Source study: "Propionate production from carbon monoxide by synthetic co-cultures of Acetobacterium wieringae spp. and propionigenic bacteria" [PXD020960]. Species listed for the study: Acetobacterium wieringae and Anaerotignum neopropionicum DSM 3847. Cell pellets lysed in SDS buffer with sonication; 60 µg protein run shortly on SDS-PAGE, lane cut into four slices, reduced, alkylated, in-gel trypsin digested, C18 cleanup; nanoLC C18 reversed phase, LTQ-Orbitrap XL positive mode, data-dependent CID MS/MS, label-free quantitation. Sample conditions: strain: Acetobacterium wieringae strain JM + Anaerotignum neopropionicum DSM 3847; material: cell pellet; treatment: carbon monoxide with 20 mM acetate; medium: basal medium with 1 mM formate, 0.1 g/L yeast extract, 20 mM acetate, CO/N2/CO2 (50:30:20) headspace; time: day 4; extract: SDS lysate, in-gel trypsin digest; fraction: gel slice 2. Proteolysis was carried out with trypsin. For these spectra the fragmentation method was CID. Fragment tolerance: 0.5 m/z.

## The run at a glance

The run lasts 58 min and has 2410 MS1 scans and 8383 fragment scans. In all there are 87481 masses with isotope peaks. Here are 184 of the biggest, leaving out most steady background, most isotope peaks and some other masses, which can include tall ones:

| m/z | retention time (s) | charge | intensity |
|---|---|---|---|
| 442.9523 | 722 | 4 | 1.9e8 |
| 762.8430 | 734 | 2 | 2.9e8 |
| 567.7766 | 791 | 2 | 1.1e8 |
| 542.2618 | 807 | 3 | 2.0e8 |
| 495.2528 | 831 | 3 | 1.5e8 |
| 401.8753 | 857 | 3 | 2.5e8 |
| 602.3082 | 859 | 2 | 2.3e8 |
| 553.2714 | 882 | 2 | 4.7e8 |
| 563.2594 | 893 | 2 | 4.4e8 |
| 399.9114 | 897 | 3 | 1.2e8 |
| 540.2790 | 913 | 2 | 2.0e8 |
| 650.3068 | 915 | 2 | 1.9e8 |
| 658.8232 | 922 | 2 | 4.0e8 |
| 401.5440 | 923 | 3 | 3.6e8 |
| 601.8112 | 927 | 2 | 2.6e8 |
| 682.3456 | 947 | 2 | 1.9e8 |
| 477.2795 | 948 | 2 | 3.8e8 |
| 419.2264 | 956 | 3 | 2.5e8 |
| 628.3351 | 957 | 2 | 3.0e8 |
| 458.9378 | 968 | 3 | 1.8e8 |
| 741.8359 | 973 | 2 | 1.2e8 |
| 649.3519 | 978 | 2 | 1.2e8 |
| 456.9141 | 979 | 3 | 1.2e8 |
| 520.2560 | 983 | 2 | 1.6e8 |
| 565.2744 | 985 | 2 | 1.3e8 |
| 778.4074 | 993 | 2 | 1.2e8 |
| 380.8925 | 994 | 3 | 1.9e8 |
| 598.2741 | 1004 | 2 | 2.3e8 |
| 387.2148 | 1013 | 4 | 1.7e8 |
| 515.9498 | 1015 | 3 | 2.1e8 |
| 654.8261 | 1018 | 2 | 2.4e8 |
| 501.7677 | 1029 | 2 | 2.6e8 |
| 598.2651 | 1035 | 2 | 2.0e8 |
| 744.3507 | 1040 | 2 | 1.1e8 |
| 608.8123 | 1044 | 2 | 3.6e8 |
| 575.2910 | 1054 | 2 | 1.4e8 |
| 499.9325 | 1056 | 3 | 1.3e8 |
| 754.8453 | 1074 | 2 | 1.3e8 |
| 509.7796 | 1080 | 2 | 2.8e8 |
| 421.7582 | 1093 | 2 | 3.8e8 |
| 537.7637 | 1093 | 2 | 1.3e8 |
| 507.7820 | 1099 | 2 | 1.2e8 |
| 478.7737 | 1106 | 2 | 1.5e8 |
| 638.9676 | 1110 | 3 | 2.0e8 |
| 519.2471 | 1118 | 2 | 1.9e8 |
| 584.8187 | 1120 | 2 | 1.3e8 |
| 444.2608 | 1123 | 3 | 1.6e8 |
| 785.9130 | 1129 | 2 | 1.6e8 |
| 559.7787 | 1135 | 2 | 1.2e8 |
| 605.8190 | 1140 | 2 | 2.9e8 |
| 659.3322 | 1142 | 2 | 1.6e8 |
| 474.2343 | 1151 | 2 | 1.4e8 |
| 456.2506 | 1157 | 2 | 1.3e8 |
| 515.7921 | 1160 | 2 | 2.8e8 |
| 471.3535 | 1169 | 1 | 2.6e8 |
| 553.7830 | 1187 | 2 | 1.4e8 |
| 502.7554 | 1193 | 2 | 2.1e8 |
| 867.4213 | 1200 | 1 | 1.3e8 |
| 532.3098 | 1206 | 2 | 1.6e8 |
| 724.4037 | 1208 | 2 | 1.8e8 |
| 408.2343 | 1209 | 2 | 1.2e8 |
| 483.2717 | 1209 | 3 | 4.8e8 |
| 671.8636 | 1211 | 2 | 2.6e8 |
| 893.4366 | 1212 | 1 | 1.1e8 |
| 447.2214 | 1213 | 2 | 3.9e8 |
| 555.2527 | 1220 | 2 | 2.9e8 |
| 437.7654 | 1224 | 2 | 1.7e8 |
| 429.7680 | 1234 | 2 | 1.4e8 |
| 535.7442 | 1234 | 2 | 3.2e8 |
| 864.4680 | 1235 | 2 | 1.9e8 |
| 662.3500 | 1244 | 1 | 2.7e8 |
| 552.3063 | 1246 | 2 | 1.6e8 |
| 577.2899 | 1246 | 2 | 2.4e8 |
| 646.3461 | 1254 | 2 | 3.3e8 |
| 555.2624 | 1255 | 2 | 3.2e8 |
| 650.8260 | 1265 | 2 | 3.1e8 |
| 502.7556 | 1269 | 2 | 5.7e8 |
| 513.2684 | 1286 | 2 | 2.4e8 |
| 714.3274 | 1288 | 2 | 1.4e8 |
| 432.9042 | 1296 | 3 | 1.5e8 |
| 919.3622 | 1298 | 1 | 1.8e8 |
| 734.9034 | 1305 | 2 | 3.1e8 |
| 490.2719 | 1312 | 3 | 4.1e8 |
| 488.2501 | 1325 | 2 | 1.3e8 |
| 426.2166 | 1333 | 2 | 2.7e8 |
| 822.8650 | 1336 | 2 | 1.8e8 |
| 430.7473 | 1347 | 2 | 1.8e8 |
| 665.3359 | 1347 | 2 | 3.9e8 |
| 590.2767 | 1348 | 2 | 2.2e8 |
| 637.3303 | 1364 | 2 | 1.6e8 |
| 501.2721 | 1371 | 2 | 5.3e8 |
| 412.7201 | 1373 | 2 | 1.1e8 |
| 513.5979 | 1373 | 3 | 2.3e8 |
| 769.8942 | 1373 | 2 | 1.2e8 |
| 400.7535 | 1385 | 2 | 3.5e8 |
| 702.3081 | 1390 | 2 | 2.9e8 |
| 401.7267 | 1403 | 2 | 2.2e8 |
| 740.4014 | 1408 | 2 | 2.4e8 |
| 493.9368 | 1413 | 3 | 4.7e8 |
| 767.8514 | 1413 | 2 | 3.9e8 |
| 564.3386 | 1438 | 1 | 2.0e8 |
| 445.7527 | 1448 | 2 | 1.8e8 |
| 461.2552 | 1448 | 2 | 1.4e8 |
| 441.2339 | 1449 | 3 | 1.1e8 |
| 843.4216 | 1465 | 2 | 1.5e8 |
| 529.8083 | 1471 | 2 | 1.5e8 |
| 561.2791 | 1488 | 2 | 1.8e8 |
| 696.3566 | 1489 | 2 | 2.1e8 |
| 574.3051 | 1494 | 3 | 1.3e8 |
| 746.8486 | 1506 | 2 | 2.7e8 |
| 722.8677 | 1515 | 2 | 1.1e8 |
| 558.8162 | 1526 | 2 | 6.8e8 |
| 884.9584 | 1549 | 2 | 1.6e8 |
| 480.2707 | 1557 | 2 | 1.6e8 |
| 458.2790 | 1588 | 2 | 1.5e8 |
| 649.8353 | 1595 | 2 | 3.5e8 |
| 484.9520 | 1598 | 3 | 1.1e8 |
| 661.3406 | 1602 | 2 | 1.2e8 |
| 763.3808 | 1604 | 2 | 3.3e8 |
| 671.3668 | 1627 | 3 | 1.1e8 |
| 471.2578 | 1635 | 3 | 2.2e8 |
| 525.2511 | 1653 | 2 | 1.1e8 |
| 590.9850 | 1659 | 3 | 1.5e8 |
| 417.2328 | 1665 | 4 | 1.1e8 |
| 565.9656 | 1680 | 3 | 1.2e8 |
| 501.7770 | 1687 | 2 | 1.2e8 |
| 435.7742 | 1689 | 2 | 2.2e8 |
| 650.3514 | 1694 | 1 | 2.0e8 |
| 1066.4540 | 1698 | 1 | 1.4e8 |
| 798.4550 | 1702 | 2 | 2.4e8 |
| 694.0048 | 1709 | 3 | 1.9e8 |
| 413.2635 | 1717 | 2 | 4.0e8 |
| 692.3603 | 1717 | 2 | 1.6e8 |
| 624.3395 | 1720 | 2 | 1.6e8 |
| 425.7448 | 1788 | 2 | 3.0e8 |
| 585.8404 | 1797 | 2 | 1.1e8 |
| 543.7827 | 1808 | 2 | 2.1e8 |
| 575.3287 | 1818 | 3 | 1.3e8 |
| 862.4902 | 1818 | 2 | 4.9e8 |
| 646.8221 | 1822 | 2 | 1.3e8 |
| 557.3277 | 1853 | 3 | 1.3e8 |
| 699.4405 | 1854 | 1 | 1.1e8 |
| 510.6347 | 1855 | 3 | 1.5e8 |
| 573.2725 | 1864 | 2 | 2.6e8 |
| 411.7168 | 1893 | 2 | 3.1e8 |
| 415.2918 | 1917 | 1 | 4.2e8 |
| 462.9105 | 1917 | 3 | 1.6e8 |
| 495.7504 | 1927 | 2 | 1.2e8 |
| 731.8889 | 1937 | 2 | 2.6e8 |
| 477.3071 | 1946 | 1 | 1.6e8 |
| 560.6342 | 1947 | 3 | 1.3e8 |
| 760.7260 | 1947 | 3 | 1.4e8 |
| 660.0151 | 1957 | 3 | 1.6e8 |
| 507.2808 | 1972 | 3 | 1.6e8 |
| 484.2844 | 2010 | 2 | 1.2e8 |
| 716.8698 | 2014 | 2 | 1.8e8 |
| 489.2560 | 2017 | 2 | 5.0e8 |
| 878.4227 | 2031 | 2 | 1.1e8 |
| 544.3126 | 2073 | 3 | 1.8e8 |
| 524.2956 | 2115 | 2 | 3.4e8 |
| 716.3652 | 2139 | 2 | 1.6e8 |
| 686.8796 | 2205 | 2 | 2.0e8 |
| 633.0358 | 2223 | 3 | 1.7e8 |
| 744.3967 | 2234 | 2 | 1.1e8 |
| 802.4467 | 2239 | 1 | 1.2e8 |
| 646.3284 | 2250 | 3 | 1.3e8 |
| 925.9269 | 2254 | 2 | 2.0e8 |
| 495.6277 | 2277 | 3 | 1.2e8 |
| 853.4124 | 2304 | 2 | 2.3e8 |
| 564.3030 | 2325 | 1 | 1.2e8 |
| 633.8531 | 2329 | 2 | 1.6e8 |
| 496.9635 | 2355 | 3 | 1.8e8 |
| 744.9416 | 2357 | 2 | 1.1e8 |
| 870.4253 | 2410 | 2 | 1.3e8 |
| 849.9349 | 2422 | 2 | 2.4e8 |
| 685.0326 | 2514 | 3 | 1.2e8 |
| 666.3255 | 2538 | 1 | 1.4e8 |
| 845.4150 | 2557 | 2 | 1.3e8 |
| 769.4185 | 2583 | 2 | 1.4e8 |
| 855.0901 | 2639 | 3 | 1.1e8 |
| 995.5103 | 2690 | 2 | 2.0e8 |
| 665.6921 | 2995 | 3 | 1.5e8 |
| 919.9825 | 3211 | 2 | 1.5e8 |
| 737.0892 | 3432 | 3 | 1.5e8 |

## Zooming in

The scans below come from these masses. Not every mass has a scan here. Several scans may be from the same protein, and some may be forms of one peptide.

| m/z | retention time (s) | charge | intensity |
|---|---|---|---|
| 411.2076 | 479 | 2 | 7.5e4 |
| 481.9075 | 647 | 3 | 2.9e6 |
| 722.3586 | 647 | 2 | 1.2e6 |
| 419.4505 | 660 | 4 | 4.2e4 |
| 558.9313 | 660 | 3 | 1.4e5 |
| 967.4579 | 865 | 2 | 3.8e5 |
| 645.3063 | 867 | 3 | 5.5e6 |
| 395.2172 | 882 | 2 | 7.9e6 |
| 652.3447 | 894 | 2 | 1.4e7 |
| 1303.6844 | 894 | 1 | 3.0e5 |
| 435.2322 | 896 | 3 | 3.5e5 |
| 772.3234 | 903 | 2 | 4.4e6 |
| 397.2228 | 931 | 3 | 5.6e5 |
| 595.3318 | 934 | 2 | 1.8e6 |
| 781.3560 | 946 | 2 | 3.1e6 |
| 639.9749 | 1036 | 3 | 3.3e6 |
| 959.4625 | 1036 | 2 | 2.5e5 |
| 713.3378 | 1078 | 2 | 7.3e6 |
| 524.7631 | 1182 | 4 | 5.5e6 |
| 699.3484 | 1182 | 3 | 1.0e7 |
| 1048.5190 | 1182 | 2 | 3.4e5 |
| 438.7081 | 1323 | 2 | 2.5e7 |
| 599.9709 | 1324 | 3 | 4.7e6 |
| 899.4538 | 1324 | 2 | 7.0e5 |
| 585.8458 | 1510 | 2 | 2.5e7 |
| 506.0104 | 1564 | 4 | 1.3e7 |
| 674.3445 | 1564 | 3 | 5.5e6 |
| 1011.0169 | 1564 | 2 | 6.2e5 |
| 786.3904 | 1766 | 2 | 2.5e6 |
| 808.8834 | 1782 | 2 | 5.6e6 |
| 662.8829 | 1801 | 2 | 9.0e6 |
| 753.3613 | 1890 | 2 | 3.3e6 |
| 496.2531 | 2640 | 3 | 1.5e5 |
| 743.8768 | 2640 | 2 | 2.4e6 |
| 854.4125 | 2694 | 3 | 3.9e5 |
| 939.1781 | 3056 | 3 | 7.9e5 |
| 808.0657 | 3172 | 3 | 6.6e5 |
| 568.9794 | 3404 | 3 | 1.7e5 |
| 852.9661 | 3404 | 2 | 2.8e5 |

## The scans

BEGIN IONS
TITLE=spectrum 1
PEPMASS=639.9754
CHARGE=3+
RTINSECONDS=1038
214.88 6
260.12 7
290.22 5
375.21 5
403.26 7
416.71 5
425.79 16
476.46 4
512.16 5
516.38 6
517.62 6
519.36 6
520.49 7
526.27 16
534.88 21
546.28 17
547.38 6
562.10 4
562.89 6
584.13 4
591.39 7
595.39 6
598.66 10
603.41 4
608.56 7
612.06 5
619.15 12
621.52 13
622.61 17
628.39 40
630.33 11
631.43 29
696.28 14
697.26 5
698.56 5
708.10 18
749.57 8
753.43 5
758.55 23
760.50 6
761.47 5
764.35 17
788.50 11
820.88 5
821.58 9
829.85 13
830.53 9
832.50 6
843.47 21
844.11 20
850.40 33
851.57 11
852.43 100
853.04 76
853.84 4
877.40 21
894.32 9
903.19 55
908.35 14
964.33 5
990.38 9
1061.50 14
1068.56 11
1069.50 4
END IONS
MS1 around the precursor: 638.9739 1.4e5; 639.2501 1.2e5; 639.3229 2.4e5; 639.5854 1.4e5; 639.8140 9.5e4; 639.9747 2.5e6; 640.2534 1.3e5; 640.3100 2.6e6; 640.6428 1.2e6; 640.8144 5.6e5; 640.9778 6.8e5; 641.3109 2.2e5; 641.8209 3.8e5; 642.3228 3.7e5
Hits:
1. ITGMTGHQQNPGTGYDLK, secure
Source protein: Indolepyruvate oxidoreductase subunit IorA (rsxB_3, A0A1F2PG11)
Peak labels: 852.43 = y(16)^2, 903.19 = y(17)^2, 850.40 = y(8), 758.55 = y(14)^2, 877.40 = b(17)-18^2, 843.47 = y(16)-18^2, 534.88 = b(10)^2, 708.10 = y(13)^2, 425.79 = y(8)^2, 696.28 = y(6), 829.85 = b(16)^2, 851.57 = y(8) iso1, 1068.56 = b(10), 749.57 = y(14)-18^2, 403.26 = b(4), 260.12 = y(2), 832.50 = y(8)-18, 595.39 = y(5), 697.26 = y(6) iso1, 612.06 = b(12)^2, 375.21 = y(3), 964.33 = y(9), 753.43 = y(7), 1069.50 = b(10) iso1

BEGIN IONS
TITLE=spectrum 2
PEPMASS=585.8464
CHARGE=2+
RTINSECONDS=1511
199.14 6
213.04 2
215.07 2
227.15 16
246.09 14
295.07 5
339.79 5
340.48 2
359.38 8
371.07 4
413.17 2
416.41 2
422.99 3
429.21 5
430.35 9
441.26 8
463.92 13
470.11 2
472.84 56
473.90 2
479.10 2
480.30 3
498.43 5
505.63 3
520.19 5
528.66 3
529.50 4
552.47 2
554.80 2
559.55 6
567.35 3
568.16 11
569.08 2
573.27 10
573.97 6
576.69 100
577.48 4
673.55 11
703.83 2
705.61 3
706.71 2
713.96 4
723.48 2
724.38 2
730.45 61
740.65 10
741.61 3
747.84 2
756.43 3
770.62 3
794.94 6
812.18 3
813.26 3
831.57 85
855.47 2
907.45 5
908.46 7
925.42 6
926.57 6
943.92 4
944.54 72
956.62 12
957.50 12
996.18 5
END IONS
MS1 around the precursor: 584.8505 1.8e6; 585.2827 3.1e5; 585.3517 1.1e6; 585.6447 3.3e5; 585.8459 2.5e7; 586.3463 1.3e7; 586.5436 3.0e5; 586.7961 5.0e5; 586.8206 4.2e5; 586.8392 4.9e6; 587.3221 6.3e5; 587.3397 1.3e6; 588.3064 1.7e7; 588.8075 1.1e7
Hits:
1. LLLTGNEAIAR, secure
Source protein: Indolepyruvate oxidoreductase subunit IorA (rsxB_3, A0A1F2PG11)
Peak labels: 576.69 = parent-18^2, 831.57 = y(8), 944.54 = y(9), 730.45 = y(7), 472.84 = y(9)^2, 227.15 = b(2), 246.09 = y(2), 463.92 = y(9)-18^2, 673.55 = y(6), 430.35 = y(4), 441.26 = b(4), 359.38 = y(3), 908.46 = b(9)-17, 559.55 = y(5), 199.14 = a(2), 907.45 = b(9)-18, 498.43 = b(5), 529.50 = y(10)^2, 480.30 = b(5)-18, 340.48 = b(3), 723.48 = b(7)-18

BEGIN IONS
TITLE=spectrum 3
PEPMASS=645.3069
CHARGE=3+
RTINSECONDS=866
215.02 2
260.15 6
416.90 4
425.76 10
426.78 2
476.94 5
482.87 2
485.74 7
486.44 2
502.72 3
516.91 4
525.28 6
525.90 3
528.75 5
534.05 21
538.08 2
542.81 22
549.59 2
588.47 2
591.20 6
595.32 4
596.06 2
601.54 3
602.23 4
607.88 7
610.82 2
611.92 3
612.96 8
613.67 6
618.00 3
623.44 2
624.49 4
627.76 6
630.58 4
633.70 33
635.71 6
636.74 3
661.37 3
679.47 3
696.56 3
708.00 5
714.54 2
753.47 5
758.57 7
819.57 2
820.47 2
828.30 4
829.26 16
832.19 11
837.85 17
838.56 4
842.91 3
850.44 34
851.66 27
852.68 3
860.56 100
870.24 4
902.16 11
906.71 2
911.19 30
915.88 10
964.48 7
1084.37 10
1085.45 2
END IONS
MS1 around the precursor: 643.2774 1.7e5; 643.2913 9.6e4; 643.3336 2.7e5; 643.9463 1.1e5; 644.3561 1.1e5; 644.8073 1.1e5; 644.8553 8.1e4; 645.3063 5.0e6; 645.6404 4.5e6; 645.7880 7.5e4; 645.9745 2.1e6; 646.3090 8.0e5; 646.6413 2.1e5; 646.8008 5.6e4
Against scan 1, this peptide measures about 15.99 Da heavier. The peaks in common include scan 1's y(2), y(5), y(7), y(8), y(8)^2, y(9), y(13)^2 and y(14)^2. Moved by the same mass, divided by the ion's charge: scan 1's b(10) to 1084.37, b(10)^2 to 542.81, b(16)^2 to 837.85, y(16)^2 to 860.56, y(17)^2 to 911.19.
Hits:
1. ITGM[Oxidation]TGHQQNPGTGYDLK, secure
Source protein: Indolepyruvate oxidoreductase subunit IorA (rsxB_3, A0A1F2PG11)
Peak labels: 860.56 = y(16)^2, 850.44 = y(8), 911.19 = y(17)^2, 542.81 = b(10)^2, 837.85 = b(16)^2, 829.26 = b(16)-18^2 or b(16)-17^2, 832.19 = y(15)^2, 902.16 = y(17)-18^2, 1084.37 = b(10), 425.76 = y(8)^2, 485.74 = b(9)^2, 758.57 = y(14)^2, 964.48 = y(9), 260.15 = y(2), 753.47 = y(7), 708.00 = y(13)^2, 595.32 = y(5), 215.02 = b(2), 1085.45 = b(10) iso1, 482.87 = y(9)^2

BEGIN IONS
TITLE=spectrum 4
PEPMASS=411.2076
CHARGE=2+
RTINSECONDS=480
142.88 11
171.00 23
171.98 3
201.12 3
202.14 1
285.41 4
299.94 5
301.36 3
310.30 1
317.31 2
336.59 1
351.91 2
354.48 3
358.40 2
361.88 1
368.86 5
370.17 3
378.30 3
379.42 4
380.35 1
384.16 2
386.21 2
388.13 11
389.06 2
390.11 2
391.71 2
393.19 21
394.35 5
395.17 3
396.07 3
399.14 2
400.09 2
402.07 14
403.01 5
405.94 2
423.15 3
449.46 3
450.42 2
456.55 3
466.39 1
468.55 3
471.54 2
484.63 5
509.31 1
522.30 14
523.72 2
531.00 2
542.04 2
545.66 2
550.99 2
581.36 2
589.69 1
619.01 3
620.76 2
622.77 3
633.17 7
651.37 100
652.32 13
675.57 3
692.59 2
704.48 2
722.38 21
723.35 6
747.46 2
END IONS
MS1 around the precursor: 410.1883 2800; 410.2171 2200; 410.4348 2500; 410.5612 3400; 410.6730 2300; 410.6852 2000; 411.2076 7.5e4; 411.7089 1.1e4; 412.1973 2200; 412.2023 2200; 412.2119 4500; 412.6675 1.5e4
Hits:
1. VAEVM[Oxidation]EK, secure
Source protein: NAD(P)/FAD-dependent oxidoreductase (FXB42_15045, A0A5D0WI70)
Peak labels: 651.37 = y(5), 171.00 = b(2), 722.38 = y(6), 522.30 = y(4), 402.07 = parent-18^2, 652.32 = y(5) iso1, 723.35 = y(6) iso1, 423.15 = y(3)

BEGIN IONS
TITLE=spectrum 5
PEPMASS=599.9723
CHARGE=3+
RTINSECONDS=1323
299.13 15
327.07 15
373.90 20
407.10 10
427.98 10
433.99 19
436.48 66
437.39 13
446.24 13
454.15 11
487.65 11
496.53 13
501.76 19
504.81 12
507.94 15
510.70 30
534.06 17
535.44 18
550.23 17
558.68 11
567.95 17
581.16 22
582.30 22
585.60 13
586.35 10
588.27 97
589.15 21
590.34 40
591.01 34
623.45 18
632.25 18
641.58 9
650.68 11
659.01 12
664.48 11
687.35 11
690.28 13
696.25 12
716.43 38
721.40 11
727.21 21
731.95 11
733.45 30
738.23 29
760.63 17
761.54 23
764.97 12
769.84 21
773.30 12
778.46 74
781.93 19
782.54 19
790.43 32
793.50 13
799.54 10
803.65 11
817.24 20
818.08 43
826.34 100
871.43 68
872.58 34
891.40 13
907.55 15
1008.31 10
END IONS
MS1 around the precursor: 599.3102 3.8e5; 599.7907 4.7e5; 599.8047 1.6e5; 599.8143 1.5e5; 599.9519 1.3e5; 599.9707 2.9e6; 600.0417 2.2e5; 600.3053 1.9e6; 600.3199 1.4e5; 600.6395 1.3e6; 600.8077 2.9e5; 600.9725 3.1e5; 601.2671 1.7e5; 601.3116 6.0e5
Hits:
1. VLREEYTENEQFIK, secure
Source protein: non-specific serine/threonine protein kinase (prkC_2, A0A1F2PHB6)
Peak labels: 826.34 = b(13)^2, 778.46 = y(6), 790.43 = b(6), 510.70 = b(8)^2, 769.84 = b(12)^2, 535.44 = y(4), 632.25 = b(10)^2, 567.95 = b(9)^2, 907.55 = y(7), 446.24 = b(7)^2, 891.40 = b(7), 793.50 = y(12)^2, 504.81 = y(8)^2, 696.25 = b(11)^2, 664.48 = y(5), 454.15 = y(7)^2, 586.35 = y(9)^2, 407.10 = y(3)

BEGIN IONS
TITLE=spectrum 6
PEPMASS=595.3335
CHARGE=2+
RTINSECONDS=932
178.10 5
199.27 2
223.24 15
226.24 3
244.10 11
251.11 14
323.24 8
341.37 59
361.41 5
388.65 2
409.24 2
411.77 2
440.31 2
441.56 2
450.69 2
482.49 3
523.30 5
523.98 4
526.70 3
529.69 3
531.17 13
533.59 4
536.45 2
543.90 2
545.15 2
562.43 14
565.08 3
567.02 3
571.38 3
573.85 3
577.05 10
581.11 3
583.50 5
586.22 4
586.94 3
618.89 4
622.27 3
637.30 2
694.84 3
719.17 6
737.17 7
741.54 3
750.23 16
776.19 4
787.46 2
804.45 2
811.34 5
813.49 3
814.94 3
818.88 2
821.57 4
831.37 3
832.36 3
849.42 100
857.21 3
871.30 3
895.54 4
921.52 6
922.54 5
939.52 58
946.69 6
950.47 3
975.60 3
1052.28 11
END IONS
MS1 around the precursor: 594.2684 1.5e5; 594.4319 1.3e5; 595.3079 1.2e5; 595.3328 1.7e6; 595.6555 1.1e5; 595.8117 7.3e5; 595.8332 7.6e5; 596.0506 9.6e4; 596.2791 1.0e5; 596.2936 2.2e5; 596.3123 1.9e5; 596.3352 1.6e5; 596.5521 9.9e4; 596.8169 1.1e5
Hits:
1. HIQEEIVPPK, secure
Source protein: non-specific serine/threonine protein kinase (prkC_2, A0A1F2PHB6)
Peak labels: 849.42 = b(7), 341.37 = y(3), 939.52 = y(8), 750.23 = b(6), 223.24 = a(2), 251.11 = b(2), 1052.28 = y(9), 244.10 = y(2), 323.24 = y(3)-18, 921.52 = y(8)-18, 811.34 = y(7), 831.37 = b(7)-18, 440.31 = y(4), 637.30 = b(5)

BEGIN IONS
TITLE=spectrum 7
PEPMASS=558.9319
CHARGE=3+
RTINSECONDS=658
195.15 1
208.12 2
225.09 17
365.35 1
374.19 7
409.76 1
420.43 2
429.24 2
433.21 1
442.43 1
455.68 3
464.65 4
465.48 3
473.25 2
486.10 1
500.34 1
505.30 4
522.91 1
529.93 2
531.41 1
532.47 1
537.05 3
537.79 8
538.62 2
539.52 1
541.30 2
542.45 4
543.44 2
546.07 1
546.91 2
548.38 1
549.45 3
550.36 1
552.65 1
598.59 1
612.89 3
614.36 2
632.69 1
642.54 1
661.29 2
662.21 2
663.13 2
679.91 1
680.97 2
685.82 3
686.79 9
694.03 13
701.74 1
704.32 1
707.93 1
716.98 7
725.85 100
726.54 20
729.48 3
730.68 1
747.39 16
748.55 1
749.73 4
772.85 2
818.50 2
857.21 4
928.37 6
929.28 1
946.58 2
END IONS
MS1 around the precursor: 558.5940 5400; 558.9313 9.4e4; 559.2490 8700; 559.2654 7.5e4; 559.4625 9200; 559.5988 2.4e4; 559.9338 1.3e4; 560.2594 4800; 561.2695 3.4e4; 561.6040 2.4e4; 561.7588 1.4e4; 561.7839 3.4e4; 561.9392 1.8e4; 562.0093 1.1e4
Hits:
1. SHPEYDQAPEM[Oxidation]VKK, secure
Source protein: ATPase family associated with various cellular activities (AAA) (CLNEO_26830, A0A136WBT8, Anaerotignum neopropionicum)
Peak labels: 725.85 = y(12)^2, 225.09 = b(2), 747.39 = y(6), 716.98 = y(12)-18^2, 928.37 = b(8), 857.21 = b(7), 612.89 = y(10)^2, 455.68 = b(8)-18^2, 729.48 = y(6)-18, 529.93 = y(13)^3, 730.68 = y(6)-18 iso1, 929.28 = b(8) iso1, 748.55 = y(6) iso1

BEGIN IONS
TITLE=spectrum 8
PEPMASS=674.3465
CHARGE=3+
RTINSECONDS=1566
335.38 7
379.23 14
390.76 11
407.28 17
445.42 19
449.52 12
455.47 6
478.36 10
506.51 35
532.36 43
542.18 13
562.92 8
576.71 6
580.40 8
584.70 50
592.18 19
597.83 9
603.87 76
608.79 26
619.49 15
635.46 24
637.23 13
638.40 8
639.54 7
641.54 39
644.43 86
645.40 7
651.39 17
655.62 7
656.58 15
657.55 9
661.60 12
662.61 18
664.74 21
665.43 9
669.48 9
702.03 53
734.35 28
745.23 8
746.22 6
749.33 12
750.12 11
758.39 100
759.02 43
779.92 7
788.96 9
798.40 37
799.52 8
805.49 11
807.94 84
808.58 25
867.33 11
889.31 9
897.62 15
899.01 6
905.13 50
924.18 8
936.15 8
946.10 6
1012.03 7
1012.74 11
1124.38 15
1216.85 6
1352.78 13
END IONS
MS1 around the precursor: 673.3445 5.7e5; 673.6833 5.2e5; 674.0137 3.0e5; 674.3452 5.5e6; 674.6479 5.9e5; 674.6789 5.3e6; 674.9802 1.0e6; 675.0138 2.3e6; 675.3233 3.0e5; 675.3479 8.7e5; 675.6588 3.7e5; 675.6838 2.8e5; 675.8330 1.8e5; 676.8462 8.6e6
Hits:
1. VLGHVIDAGFDVEHSGVNR, secure
Source protein: NAD(P)/FAD-dependent oxidoreductase (FXB42_15045, A0A5D0WI70)
Peak labels: 758.39 = y(14)^2, 644.43 = y(12)^2, 807.94 = y(15)^2, 603.87 = y(17)^3, 702.03 = y(13)^2, 584.70 = y(16)^3, 905.13 = y(17)^2, 532.36 = y(5), 641.54 = y(18)^3, 798.40 = y(7), 506.51 = b(5), 734.35 = b(7), 608.79 = y(11)^2, 635.46 = y(12)-18^2 or y(18)-18^3, 445.42 = y(4), 651.39 = y(6)-18, 407.28 = b(4), 897.62 = y(8), 619.49 = b(6), 379.23 = a(4), 1352.78 = b(13), 449.52 = y(8)^2, 1012.74 = y(9), 867.33 = b(17)^2, 805.49 = b(8), 478.36 = a(5), 669.48 = y(6), 788.96 = b(15)^2, 924.18 = b(18)^2, 562.92 = b(11)^2, 799.52 = y(7) iso1, 580.40 = y(10)^2, 335.38 = y(6)^2, 779.92 = b(15)-18^2, 1216.85 = y(11)

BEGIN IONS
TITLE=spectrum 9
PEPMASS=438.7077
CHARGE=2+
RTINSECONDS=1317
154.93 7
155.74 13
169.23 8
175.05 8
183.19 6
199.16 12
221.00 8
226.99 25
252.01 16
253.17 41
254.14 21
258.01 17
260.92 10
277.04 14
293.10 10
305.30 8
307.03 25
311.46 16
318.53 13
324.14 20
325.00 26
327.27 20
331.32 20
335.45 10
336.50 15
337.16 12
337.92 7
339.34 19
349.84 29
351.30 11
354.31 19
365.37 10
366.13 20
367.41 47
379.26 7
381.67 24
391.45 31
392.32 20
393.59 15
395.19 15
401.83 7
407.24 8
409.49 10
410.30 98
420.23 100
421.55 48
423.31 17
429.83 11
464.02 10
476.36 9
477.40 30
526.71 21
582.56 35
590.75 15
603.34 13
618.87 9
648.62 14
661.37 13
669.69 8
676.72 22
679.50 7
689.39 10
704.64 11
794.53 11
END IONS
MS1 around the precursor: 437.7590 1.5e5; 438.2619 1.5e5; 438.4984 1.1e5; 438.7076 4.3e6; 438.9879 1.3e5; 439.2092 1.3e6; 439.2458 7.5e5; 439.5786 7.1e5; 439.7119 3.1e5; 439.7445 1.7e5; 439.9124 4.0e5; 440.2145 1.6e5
Hits: no peptide assigned

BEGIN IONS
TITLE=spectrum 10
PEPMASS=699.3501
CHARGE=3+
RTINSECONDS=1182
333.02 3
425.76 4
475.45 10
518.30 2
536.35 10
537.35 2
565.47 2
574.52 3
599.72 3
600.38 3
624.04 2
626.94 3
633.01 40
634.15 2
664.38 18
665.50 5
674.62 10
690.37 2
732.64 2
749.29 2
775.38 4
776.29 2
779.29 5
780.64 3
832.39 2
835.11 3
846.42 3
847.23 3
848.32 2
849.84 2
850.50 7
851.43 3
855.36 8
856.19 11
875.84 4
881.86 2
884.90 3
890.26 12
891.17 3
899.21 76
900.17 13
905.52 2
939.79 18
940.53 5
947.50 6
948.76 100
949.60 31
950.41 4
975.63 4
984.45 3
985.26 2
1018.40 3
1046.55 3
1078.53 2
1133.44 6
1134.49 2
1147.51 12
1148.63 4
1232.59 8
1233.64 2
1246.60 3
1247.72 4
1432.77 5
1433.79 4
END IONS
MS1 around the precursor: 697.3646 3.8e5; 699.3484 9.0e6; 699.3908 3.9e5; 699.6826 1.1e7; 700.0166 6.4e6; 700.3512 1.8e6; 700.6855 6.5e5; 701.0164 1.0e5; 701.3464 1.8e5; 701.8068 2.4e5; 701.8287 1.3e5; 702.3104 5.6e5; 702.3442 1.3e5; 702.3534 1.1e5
Hits:
1. SIVSC[Carbamidomethyl]SDRLEVADKPYEK, secure
Source protein: Indolepyruvate oxidoreductase subunit IorA (rsxB_3, A0A1F2PG11)
Peak labels: 948.76 = y(16)^2, 899.21 = y(15)^2, 633.01 = y(16)^3, 949.60 = y(8), 664.38 = y(5), 939.79 = y(16)-18^2, 890.26 = y(15)-18^2, 1147.51 = b(10), 674.62 = y(11)^2, 536.35 = y(4), 475.45 = y(8)^2, 850.50 = y(7), 1432.77 = b(13), 425.76 = y(7)^2, 950.41 = y(8) iso1, 1148.63 = b(10) iso1, 1433.79 = b(13) iso1, 775.38 = y(13)^2, 975.63 = b(17)^2, 1246.60 = b(11), 851.43 = y(7) iso1, 574.52 = b(10)^2, 905.52 = b(8), 518.30 = y(4)-18, 624.04 = b(11)^2, 832.39 = y(7)-18, 537.35 = y(4) iso1, 1078.53 = y(9), 749.29 = b(7)

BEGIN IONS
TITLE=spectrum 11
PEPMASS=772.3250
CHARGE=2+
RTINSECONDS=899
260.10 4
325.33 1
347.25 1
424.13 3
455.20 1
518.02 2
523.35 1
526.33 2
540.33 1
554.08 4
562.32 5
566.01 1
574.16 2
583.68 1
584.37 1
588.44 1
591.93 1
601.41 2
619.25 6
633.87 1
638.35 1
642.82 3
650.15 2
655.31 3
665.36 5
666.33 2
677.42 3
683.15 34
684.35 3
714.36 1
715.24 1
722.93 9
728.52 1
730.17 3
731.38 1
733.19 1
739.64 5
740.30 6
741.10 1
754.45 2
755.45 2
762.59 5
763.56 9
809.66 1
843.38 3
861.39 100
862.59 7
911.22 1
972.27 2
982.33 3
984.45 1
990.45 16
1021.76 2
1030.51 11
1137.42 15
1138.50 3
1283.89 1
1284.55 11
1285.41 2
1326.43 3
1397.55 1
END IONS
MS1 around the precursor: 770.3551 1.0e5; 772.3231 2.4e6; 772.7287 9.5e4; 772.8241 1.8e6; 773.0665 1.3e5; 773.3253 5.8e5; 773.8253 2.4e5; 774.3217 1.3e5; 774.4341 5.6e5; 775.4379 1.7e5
Hits:
1. VC[Carbamidomethyl]M[Oxidation]FEPSDSQEAK, secure
Source protein: Indolepyruvate oxidoreductase subunit IorA (rsxB_3, A0A1F2PG11)
Peak labels: 861.39 = y(8), 683.15 = b(5), 990.45 = y(9), 1137.42 = y(10), 1284.55 = y(11), 763.56 = parent-18^2, 722.93 = y(12)^2, 665.36 = b(5)-18, 562.32 = y(5), 260.10 = b(2), 554.08 = b(4), 655.31 = a(5), 642.82 = y(11)^2, 1326.43 = b(11), 843.38 = y(8)-18, 677.42 = y(6), 982.33 = b(8), 1138.50 = y(10) iso1, 666.33 = b(5)-18 iso1, 1285.41 = y(11) iso1, 1397.55 = b(12)

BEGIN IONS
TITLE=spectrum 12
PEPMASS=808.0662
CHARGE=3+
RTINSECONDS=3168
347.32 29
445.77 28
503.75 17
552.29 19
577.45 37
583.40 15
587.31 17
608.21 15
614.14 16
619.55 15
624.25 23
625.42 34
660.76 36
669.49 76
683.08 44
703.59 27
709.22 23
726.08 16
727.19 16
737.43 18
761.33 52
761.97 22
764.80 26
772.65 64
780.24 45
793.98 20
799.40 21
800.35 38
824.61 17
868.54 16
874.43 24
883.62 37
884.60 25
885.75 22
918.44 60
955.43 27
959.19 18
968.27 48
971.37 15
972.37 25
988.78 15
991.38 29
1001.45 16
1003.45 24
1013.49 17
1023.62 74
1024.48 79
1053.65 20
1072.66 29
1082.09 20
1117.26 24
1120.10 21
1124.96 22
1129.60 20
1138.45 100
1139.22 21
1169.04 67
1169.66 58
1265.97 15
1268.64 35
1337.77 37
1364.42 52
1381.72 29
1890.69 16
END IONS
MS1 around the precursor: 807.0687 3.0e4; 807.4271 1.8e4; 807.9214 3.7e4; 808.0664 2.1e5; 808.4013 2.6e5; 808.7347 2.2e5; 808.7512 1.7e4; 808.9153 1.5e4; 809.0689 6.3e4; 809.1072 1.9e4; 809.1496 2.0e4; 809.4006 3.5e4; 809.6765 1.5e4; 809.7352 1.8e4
Hits:
1. GAGIC[Carbamidomethyl]SPYEM[Oxidation]AIALAENAVANGVK, uncertain
Source protein: NAD(P)/FAD-dependent oxidoreductase (FXB42_15045, A0A5D0WI70), if the peptide is right
Peak labels: 1138.45 = b(23)^2, 669.49 = b(13)^2, 772.65 = y(8), 918.44 = b(18)^2, 761.33 = b(15)^2, 968.27 = b(19)^2, 1337.77 = b(13), 577.45 = b(11)^2, 955.43 = y(10)-17, 972.37 = y(10), 1003.45 = b(20)^2, 1053.65 = y(20)-18^2, 1129.60 = b(23)-18^2, 959.19 = b(19)-18^2, 587.31 = y(6), 726.08 = b(14)^2

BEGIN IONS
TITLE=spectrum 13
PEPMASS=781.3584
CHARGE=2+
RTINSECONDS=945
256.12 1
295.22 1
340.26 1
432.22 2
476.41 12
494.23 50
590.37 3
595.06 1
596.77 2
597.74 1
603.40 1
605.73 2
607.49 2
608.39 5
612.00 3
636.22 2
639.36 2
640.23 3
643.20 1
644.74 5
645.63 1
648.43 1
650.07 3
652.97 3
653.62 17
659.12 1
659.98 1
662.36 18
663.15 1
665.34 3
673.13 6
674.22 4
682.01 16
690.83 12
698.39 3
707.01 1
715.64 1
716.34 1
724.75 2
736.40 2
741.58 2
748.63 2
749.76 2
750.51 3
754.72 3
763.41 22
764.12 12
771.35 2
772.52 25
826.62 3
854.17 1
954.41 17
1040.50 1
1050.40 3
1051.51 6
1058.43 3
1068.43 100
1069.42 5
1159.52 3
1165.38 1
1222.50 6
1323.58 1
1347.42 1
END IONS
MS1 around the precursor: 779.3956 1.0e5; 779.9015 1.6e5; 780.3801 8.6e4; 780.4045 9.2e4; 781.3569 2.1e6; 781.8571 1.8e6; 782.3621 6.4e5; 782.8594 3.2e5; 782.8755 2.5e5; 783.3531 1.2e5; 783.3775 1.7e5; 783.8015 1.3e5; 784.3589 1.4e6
Relative to scan 1, this peptide measures about 356.20 Da lighter. Recurring here: scan 1's b(10) and b(12)^2. Shifted by that mass: that scan's y(8) to 494.23 (y(5) here), y(9) to 608.39 (y(6) here).
Hits:
1. ITGMTGHQQNPGTGY, secure
Source protein: Indolepyruvate oxidoreductase subunit IorA (rsxB_3, A0A1F2PG11)
Peak labels: 1068.43 = b(10), 494.23 = y(5), 772.52 = parent-18^2, 662.36 = b(13)^2, 954.41 = b(9), 682.01 = b(14)-18^2, 690.83 = b(14)^2, 476.41 = a(5) or y(5)-18, 1051.51 = b(10)-17, 1222.50 = b(12), 608.39 = y(6), 1069.42 = b(10) iso1, 1159.52 = y(11), 612.00 = b(12)^2, 826.62 = b(8), 665.34 = y(13)-18^2, 1058.43 = y(10), 698.39 = b(7), 590.37 = y(6)-18, 1050.40 = b(10)-18

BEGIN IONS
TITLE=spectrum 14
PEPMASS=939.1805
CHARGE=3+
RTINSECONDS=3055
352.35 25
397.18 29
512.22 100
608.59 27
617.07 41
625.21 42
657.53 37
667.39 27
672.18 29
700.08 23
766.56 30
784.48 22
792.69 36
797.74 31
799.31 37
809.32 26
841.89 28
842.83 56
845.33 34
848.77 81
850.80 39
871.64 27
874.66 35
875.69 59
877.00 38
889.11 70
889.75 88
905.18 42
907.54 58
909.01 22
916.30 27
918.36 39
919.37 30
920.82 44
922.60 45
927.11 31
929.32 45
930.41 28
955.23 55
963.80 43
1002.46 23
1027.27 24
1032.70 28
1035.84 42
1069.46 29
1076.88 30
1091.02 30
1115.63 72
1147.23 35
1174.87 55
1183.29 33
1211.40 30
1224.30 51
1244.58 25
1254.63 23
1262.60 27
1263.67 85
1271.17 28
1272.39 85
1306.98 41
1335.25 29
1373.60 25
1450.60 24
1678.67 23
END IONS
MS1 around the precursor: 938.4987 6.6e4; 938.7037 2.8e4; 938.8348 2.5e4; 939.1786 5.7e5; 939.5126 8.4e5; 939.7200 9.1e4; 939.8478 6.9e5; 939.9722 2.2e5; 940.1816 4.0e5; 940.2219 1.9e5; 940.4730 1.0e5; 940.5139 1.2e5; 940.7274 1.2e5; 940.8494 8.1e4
Hits: no reliable match

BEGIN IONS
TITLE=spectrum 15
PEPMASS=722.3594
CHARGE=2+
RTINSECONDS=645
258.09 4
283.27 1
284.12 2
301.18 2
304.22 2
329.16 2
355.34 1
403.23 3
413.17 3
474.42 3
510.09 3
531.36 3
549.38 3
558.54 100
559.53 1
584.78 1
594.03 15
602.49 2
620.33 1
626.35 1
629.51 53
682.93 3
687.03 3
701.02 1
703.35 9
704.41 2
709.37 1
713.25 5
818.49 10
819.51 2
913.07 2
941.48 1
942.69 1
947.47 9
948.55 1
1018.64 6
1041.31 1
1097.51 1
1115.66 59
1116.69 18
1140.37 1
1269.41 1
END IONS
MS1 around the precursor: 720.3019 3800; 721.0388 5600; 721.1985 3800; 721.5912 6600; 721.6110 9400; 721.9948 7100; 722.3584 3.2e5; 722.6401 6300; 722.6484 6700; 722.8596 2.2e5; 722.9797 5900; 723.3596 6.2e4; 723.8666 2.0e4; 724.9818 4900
Hits:
1. ADAAPAEDTAKVER, secure
Source protein: Cystine-binding periplasmic protein (fliY, A0A136WCC0, Anaerotignum neopropionicum)
Peak labels: 558.54 = y(10)^2, 1115.66 = y(10), 629.51 = y(12)^2, 1116.69 = y(10) iso1, 594.03 = y(11)^2, 818.49 = y(7), 947.47 = y(8), 703.35 = y(6), 1018.64 = y(9), 258.09 = b(3), 549.38 = y(10)-18^2, 531.36 = y(4), 510.09 = y(9)^2, 403.23 = y(3), 474.42 = y(8)^2, 687.03 = y(13)^2, 602.49 = y(5), 704.41 = y(6) iso1, 304.22 = y(2), 819.51 = y(7) iso1, 626.35 = b(7), 948.55 = y(8) iso1

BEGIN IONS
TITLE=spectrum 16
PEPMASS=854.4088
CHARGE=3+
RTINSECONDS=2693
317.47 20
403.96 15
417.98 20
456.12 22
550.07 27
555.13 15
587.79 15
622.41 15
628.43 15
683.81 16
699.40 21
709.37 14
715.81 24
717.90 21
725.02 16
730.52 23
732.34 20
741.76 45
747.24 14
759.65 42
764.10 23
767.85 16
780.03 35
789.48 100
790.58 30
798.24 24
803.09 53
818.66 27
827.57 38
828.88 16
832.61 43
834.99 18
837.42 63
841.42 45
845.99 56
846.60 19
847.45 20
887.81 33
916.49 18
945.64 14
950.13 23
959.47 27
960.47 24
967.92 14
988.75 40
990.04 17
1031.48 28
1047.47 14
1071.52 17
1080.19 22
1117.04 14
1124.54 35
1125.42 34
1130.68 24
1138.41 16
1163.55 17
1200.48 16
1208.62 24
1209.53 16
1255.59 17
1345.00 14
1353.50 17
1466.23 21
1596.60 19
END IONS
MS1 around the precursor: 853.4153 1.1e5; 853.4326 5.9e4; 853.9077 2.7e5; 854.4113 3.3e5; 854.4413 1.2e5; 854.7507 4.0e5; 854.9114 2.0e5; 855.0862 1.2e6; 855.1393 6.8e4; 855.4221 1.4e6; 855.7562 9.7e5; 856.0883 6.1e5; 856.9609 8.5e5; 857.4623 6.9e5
Hits: no peptide assigned

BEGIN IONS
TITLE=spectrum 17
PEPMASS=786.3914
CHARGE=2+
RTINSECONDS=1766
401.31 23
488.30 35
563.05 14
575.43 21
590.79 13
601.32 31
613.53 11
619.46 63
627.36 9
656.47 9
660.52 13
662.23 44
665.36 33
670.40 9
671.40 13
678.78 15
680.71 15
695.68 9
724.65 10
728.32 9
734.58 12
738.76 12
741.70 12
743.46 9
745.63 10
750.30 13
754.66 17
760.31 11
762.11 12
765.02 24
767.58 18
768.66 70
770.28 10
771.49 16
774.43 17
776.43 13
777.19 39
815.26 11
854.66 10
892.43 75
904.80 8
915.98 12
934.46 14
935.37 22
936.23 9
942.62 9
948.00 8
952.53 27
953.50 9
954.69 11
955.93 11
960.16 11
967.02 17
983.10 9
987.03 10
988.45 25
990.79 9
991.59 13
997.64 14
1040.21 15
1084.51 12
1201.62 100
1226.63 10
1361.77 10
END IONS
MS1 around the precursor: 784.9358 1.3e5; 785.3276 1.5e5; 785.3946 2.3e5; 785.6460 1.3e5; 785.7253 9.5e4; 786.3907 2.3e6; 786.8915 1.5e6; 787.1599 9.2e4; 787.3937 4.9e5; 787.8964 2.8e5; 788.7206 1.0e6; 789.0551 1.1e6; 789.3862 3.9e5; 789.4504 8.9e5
Hits:
1. EIQPLVDMASSPER, secure
Source protein: NAD(P)/FAD-dependent oxidoreductase (FXB42_15045, A0A5D0WI70)
Peak labels: 1201.62 = y(11), 892.43 = y(8), 488.30 = y(4), 665.36 = y(12)^2, 601.32 = y(11)^2, 401.31 = y(3), 575.43 = y(5), 997.64 = b(9), 991.59 = y(9), 1084.51 = b(10)

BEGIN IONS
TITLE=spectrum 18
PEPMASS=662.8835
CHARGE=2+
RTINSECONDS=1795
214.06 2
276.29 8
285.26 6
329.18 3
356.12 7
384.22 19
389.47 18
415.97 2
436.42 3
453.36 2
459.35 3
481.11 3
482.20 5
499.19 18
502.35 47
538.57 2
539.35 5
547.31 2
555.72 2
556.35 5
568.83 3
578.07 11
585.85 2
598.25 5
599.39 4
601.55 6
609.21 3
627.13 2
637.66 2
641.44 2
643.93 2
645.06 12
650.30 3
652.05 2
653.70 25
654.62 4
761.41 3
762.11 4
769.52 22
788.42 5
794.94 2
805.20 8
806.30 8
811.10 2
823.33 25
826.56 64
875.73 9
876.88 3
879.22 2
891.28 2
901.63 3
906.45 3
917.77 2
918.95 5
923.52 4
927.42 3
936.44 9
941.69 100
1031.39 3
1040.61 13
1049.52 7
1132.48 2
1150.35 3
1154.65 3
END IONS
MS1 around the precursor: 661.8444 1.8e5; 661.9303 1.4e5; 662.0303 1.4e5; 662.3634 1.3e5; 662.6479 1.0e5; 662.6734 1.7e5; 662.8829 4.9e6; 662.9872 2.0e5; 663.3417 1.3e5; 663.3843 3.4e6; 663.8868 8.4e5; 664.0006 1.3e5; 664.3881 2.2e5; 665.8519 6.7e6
Hits:
1. GLNVDGPAVIITR, secure
Source protein: Indolepyruvate oxidoreductase subunit IorA (rsxB_3, A0A1F2PG11)
Peak labels: 941.69 = y(9), 826.56 = y(8), 502.35 = y(4), 823.33 = b(9), 769.52 = y(7), 384.22 = b(4), 499.19 = b(5), 389.47 = y(3), 1040.61 = y(10), 578.07 = y(11)^2, 936.44 = b(10), 276.29 = y(2), 1049.52 = b(11), 285.26 = b(3), 601.55 = y(5), 539.35 = b(6)-17, 556.35 = b(6), 482.20 = b(5)-17, 923.52 = y(9)-18, 1154.65 = y(11)

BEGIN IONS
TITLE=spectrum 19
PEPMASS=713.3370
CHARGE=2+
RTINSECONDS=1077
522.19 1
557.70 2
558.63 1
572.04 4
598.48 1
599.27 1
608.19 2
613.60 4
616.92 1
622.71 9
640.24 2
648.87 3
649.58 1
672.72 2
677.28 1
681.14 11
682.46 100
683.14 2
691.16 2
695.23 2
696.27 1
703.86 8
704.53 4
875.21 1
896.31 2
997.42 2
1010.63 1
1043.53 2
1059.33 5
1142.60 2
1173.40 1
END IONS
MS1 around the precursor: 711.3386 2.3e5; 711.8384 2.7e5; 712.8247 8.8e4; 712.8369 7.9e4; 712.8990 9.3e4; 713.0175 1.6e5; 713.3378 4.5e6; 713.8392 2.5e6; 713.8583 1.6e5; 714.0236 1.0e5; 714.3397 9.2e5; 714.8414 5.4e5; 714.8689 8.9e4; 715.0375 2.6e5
Hits: no peptide assigned

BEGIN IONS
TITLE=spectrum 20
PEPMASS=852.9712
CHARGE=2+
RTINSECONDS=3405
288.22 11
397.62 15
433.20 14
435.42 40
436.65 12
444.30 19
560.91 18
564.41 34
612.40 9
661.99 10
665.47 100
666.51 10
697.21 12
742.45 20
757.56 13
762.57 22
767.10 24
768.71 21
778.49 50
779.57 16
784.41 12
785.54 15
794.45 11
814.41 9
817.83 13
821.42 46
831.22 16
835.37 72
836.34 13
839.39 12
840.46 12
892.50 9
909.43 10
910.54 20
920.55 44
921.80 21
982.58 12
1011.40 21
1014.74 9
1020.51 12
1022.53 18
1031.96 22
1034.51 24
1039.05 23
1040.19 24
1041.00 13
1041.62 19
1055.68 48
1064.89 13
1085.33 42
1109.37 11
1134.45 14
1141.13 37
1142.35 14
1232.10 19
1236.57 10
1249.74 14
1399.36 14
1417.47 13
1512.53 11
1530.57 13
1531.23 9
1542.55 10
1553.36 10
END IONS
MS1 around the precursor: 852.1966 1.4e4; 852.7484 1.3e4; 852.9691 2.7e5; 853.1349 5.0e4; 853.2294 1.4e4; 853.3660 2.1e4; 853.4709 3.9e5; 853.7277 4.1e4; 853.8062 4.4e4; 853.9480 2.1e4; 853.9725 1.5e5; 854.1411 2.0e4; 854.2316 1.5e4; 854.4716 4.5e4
Hits:
1. EVNLDTLAALTEFIR, probable
Source protein: Uroporphyrinogen decarboxylase (URO-D) domain-containing protein (LNN31_06665, A0ABY6HHW6)
Peak labels: 665.47 = y(5), 778.49 = y(6), 920.55 = y(8), 435.42 = y(3), 564.41 = y(4), 910.54 = b(9)-17, 1022.53 = b(10)-18, 779.57 = y(6) iso1, 785.54 = b(7), 1134.45 = y(10), 1249.74 = y(11), 839.39 = b(8)-17, 288.22 = y(2), 909.43 = b(9)-18, 666.51 = y(5) iso1

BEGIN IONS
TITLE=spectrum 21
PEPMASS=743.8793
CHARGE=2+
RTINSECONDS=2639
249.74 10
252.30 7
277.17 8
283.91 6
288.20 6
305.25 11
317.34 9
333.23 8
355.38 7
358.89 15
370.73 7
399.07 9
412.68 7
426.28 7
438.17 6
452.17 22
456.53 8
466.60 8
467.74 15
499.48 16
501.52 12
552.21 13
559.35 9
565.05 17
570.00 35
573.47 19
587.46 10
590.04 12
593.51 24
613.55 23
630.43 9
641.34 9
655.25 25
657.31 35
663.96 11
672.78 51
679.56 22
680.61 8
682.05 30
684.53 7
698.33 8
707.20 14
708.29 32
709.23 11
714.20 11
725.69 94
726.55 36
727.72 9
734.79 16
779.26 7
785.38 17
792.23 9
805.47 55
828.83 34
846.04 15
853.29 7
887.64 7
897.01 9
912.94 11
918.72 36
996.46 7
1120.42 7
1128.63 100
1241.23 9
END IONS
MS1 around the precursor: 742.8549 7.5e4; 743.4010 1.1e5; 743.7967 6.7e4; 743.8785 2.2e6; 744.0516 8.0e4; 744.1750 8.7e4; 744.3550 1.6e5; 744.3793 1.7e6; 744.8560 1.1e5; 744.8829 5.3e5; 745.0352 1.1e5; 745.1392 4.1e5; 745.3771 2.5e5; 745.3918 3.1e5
Hits:
1. GDDAPIIDIEAMVK, probable
Source protein: Indolepyruvate oxidoreductase subunit IorA (rsxB_3, A0A1F2PG11)
Peak labels: 1128.63 = y(10), 805.47 = y(7), 918.72 = y(8), 565.05 = y(10)^2, 734.79 = parent-18^2, 358.89 = b(4), 559.35 = y(5)-18, 779.26 = b(8)-18, 438.17 = b(5)-18, 288.20 = b(3)

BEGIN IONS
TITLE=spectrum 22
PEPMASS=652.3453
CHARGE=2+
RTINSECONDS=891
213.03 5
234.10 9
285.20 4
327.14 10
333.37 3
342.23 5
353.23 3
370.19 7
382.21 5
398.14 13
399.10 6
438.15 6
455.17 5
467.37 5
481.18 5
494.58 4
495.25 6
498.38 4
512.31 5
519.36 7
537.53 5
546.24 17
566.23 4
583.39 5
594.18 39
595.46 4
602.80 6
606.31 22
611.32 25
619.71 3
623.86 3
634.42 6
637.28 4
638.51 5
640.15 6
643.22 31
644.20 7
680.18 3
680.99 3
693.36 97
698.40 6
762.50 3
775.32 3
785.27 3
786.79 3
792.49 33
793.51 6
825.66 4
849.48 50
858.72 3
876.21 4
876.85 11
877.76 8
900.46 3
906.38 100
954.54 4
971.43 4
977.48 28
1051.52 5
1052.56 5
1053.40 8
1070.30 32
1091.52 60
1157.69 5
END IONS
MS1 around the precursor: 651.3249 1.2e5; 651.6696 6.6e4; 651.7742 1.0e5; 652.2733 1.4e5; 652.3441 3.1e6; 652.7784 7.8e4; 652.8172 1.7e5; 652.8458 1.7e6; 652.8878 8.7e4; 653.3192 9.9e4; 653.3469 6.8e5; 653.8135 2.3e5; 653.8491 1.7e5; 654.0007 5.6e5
Hits:
1. VINAGGVSSDAVSK, secure
Source protein: NAD(P)/FAD-dependent oxidoreductase (FXB42_15045, A0A5D0WI70)
Peak labels: 906.38 = y(10), 693.36 = y(7), 1091.52 = y(12), 849.48 = y(9), 792.49 = y(8), 1070.30 = b(12), 643.22 = parent-18^2, 977.48 = y(11), 611.32 = b(7), 606.31 = y(6), 546.24 = y(12)^2, 398.14 = b(4), 327.14 = b(3), 234.10 = y(2), 370.19 = a(4), 519.36 = y(5), 793.51 = y(8) iso1, 698.40 = b(8), 495.25 = b(6)-17, 438.15 = b(5)-17, 213.03 = b(2), 1157.69 = b(13), 455.17 = b(5), 512.31 = b(6), 583.39 = a(7), 971.43 = b(11), 954.54 = b(11)-17, 333.37 = y(3), 785.27 = b(9), 900.46 = b(10), 775.32 = y(8)-17

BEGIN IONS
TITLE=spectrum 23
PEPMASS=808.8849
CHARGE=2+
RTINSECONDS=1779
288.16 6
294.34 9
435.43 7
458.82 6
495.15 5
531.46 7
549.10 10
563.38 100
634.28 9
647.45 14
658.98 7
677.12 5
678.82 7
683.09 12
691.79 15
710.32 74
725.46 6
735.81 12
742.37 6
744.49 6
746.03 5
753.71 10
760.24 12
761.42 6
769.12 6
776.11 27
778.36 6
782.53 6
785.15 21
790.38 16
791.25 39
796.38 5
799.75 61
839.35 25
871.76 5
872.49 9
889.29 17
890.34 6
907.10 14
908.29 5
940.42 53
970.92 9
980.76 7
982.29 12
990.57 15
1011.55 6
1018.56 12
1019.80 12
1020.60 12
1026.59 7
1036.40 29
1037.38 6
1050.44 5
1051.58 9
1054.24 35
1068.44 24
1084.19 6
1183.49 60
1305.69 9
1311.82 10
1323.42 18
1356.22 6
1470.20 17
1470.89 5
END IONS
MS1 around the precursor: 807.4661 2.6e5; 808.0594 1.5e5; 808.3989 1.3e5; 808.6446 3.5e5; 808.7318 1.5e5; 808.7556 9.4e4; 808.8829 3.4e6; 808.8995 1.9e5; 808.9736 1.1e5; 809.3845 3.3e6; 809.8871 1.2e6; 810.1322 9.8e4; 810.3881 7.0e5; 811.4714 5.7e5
Hits:
1. FSAQDQTEFPTAFK, secure
Source protein: Indolepyruvate oxidoreductase subunit IorA (rsxB_3, A0A1F2PG11)
Peak labels: 563.38 = y(5), 710.32 = y(6), 799.75 = parent-18^2, 1183.49 = y(10), 940.42 = y(8), 1054.24 = b(9), 1036.40 = b(9)-18, 839.35 = y(7), 1068.44 = y(9), 1323.42 = b(12), 889.29 = b(8)-18, 691.79 = y(12)^2, 907.10 = b(8), 647.45 = y(11)-18^2, 760.24 = b(7)-18, 549.10 = b(5), 1305.69 = b(12)-18, 294.34 = y(2), 761.42 = b(7)-18 iso1, 288.16 = b(3)-18, 778.36 = b(7), 908.29 = b(8) iso1, 677.12 = b(6), 1050.44 = y(9)-18

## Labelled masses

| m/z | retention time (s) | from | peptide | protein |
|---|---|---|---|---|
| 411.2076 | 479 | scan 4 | VAEVM[Oxidation]EK | NAD(P)/FAD-dependent oxidoreductase (A0A5D0WI70) |
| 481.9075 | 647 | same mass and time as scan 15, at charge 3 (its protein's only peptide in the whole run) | ADAAPAEDTAKVER | fliY (rests on one peptide) |
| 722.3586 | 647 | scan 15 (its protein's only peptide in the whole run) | ADAAPAEDTAKVER | fliY (rests on one peptide) |
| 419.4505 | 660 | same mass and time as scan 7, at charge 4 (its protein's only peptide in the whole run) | SHPEYDQAPEM[Oxidation]VKK | ATPase family associated with various cellular activities (AAA) (A0A136WBT8) (rests on one peptide) |
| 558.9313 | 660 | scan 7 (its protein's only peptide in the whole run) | SHPEYDQAPEM[Oxidation]VKK | ATPase family associated with various cellular activities (AAA) (A0A136WBT8) (rests on one peptide) |
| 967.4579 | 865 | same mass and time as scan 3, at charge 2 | ITGM[Oxidation]TGHQQNPGTGYDLK | Indolepyruvate oxidoreductase subunit IorA (A0A1F2PG11) |
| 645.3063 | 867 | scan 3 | ITGM[Oxidation]TGHQQNPGTGYDLK | Indolepyruvate oxidoreductase subunit IorA (A0A1F2PG11) |
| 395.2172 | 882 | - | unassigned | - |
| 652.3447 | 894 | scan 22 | VINAGGVSSDAVSK | NAD(P)/FAD-dependent oxidoreductase (A0A5D0WI70) |
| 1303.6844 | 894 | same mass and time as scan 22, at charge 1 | VINAGGVSSDAVSK | NAD(P)/FAD-dependent oxidoreductase (A0A5D0WI70) |
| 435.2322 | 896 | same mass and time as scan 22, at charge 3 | VINAGGVSSDAVSK | NAD(P)/FAD-dependent oxidoreductase (A0A5D0WI70) |
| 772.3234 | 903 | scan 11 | VC[Carbamidomethyl]M[Oxidation]FEPSDSQEAK | Indolepyruvate oxidoreductase subunit IorA (A0A1F2PG11) |
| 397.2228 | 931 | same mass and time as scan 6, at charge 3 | HIQEEIVPPK | non-specific serine/threonine protein kinase (A0A1F2PHB6) |
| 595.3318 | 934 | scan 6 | HIQEEIVPPK | non-specific serine/threonine protein kinase (A0A1F2PHB6) |
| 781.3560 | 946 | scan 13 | ITGMTGHQQNPGTGY | Indolepyruvate oxidoreductase subunit IorA (A0A1F2PG11) |
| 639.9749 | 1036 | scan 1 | ITGMTGHQQNPGTGYDLK | Indolepyruvate oxidoreductase subunit IorA (A0A1F2PG11) |
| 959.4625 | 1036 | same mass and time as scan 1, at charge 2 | ITGMTGHQQNPGTGYDLK | Indolepyruvate oxidoreductase subunit IorA (A0A1F2PG11) |
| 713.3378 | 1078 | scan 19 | unassigned | - |
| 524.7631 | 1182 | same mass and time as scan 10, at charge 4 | SIVSC[Carbamidomethyl]SDRLEVADKPYEK | Indolepyruvate oxidoreductase subunit IorA (A0A1F2PG11) |
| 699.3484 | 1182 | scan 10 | SIVSC[Carbamidomethyl]SDRLEVADKPYEK | Indolepyruvate oxidoreductase subunit IorA (A0A1F2PG11) |
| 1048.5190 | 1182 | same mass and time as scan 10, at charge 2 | SIVSC[Carbamidomethyl]SDRLEVADKPYEK | Indolepyruvate oxidoreductase subunit IorA (A0A1F2PG11) |
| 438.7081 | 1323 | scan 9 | unassigned | - |
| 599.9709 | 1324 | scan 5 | VLREEYTENEQFIK | non-specific serine/threonine protein kinase (A0A1F2PHB6) |
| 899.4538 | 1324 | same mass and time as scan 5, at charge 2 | VLREEYTENEQFIK | non-specific serine/threonine protein kinase (A0A1F2PHB6) |
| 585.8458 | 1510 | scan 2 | LLLTGNEAIAR | Indolepyruvate oxidoreductase subunit IorA (A0A1F2PG11) |
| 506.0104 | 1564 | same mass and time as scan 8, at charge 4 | VLGHVIDAGFDVEHSGVNR | NAD(P)/FAD-dependent oxidoreductase (A0A5D0WI70) |
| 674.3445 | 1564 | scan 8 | VLGHVIDAGFDVEHSGVNR | NAD(P)/FAD-dependent oxidoreductase (A0A5D0WI70) |
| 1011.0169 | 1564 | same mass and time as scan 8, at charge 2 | VLGHVIDAGFDVEHSGVNR | NAD(P)/FAD-dependent oxidoreductase (A0A5D0WI70) |
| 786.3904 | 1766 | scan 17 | EIQPLVDMASSPER | NAD(P)/FAD-dependent oxidoreductase (A0A5D0WI70) |
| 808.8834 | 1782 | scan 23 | FSAQDQTEFPTAFK | Indolepyruvate oxidoreductase subunit IorA (A0A1F2PG11) |
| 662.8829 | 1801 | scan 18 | GLNVDGPAVIITR | Indolepyruvate oxidoreductase subunit IorA (A0A1F2PG11) |
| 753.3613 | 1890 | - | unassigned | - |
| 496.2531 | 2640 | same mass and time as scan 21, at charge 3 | GDDAPIIDIEAMVK | Indolepyruvate oxidoreductase subunit IorA (A0A1F2PG11) |
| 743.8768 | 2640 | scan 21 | GDDAPIIDIEAMVK | Indolepyruvate oxidoreductase subunit IorA (A0A1F2PG11) |
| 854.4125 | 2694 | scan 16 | unassigned | - |
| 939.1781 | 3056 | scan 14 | unassigned | - |
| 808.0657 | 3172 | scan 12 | GAGIC[Carbamidomethyl]SPYEM[Oxidation]AIALAENAVANGVK (uncertain) | NAD(P)/FAD-dependent oxidoreductase (A0A5D0WI70), if the peptide is right |
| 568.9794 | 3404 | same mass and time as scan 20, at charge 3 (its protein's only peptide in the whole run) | EVNLDTLAALTEFIR | Uroporphyrinogen decarboxylase (URO-D) domain-containing protein (A0ABY6HHW6) (rests on one peptide) |
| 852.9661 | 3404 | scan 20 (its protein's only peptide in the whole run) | EVNLDTLAALTEFIR | Uroporphyrinogen decarboxylase (URO-D) domain-containing protein (A0ABY6HHW6) (rests on one peptide) |

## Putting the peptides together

- Scans 1, 2, 3, 10, 11, 13, 18, 21 and 23: 8 peptides of Indolepyruvate oxidoreductase subunit IorA (rsxB_3, A0A1F2PG11). These scans cover residues 3-13, 125-137, 167-184, 444-475, 500-512 and 520-533 of its 593 residues.
- Scans 4, 8, 17 and 22: 4 peptides of NAD(P)/FAD-dependent oxidoreductase (FXB42_15045, A0A5D0WI70). These scans cover residues 197-210, 384-397 and 446-471 of its 486 residues. Scan 12 may belong here too.
- Scans 5 and 6: 2 peptides of non-specific serine/threonine protein kinase (prkC_2, A0A1F2PHB6). These scans cover residues 40-53 and 221-230 of its 638 residues.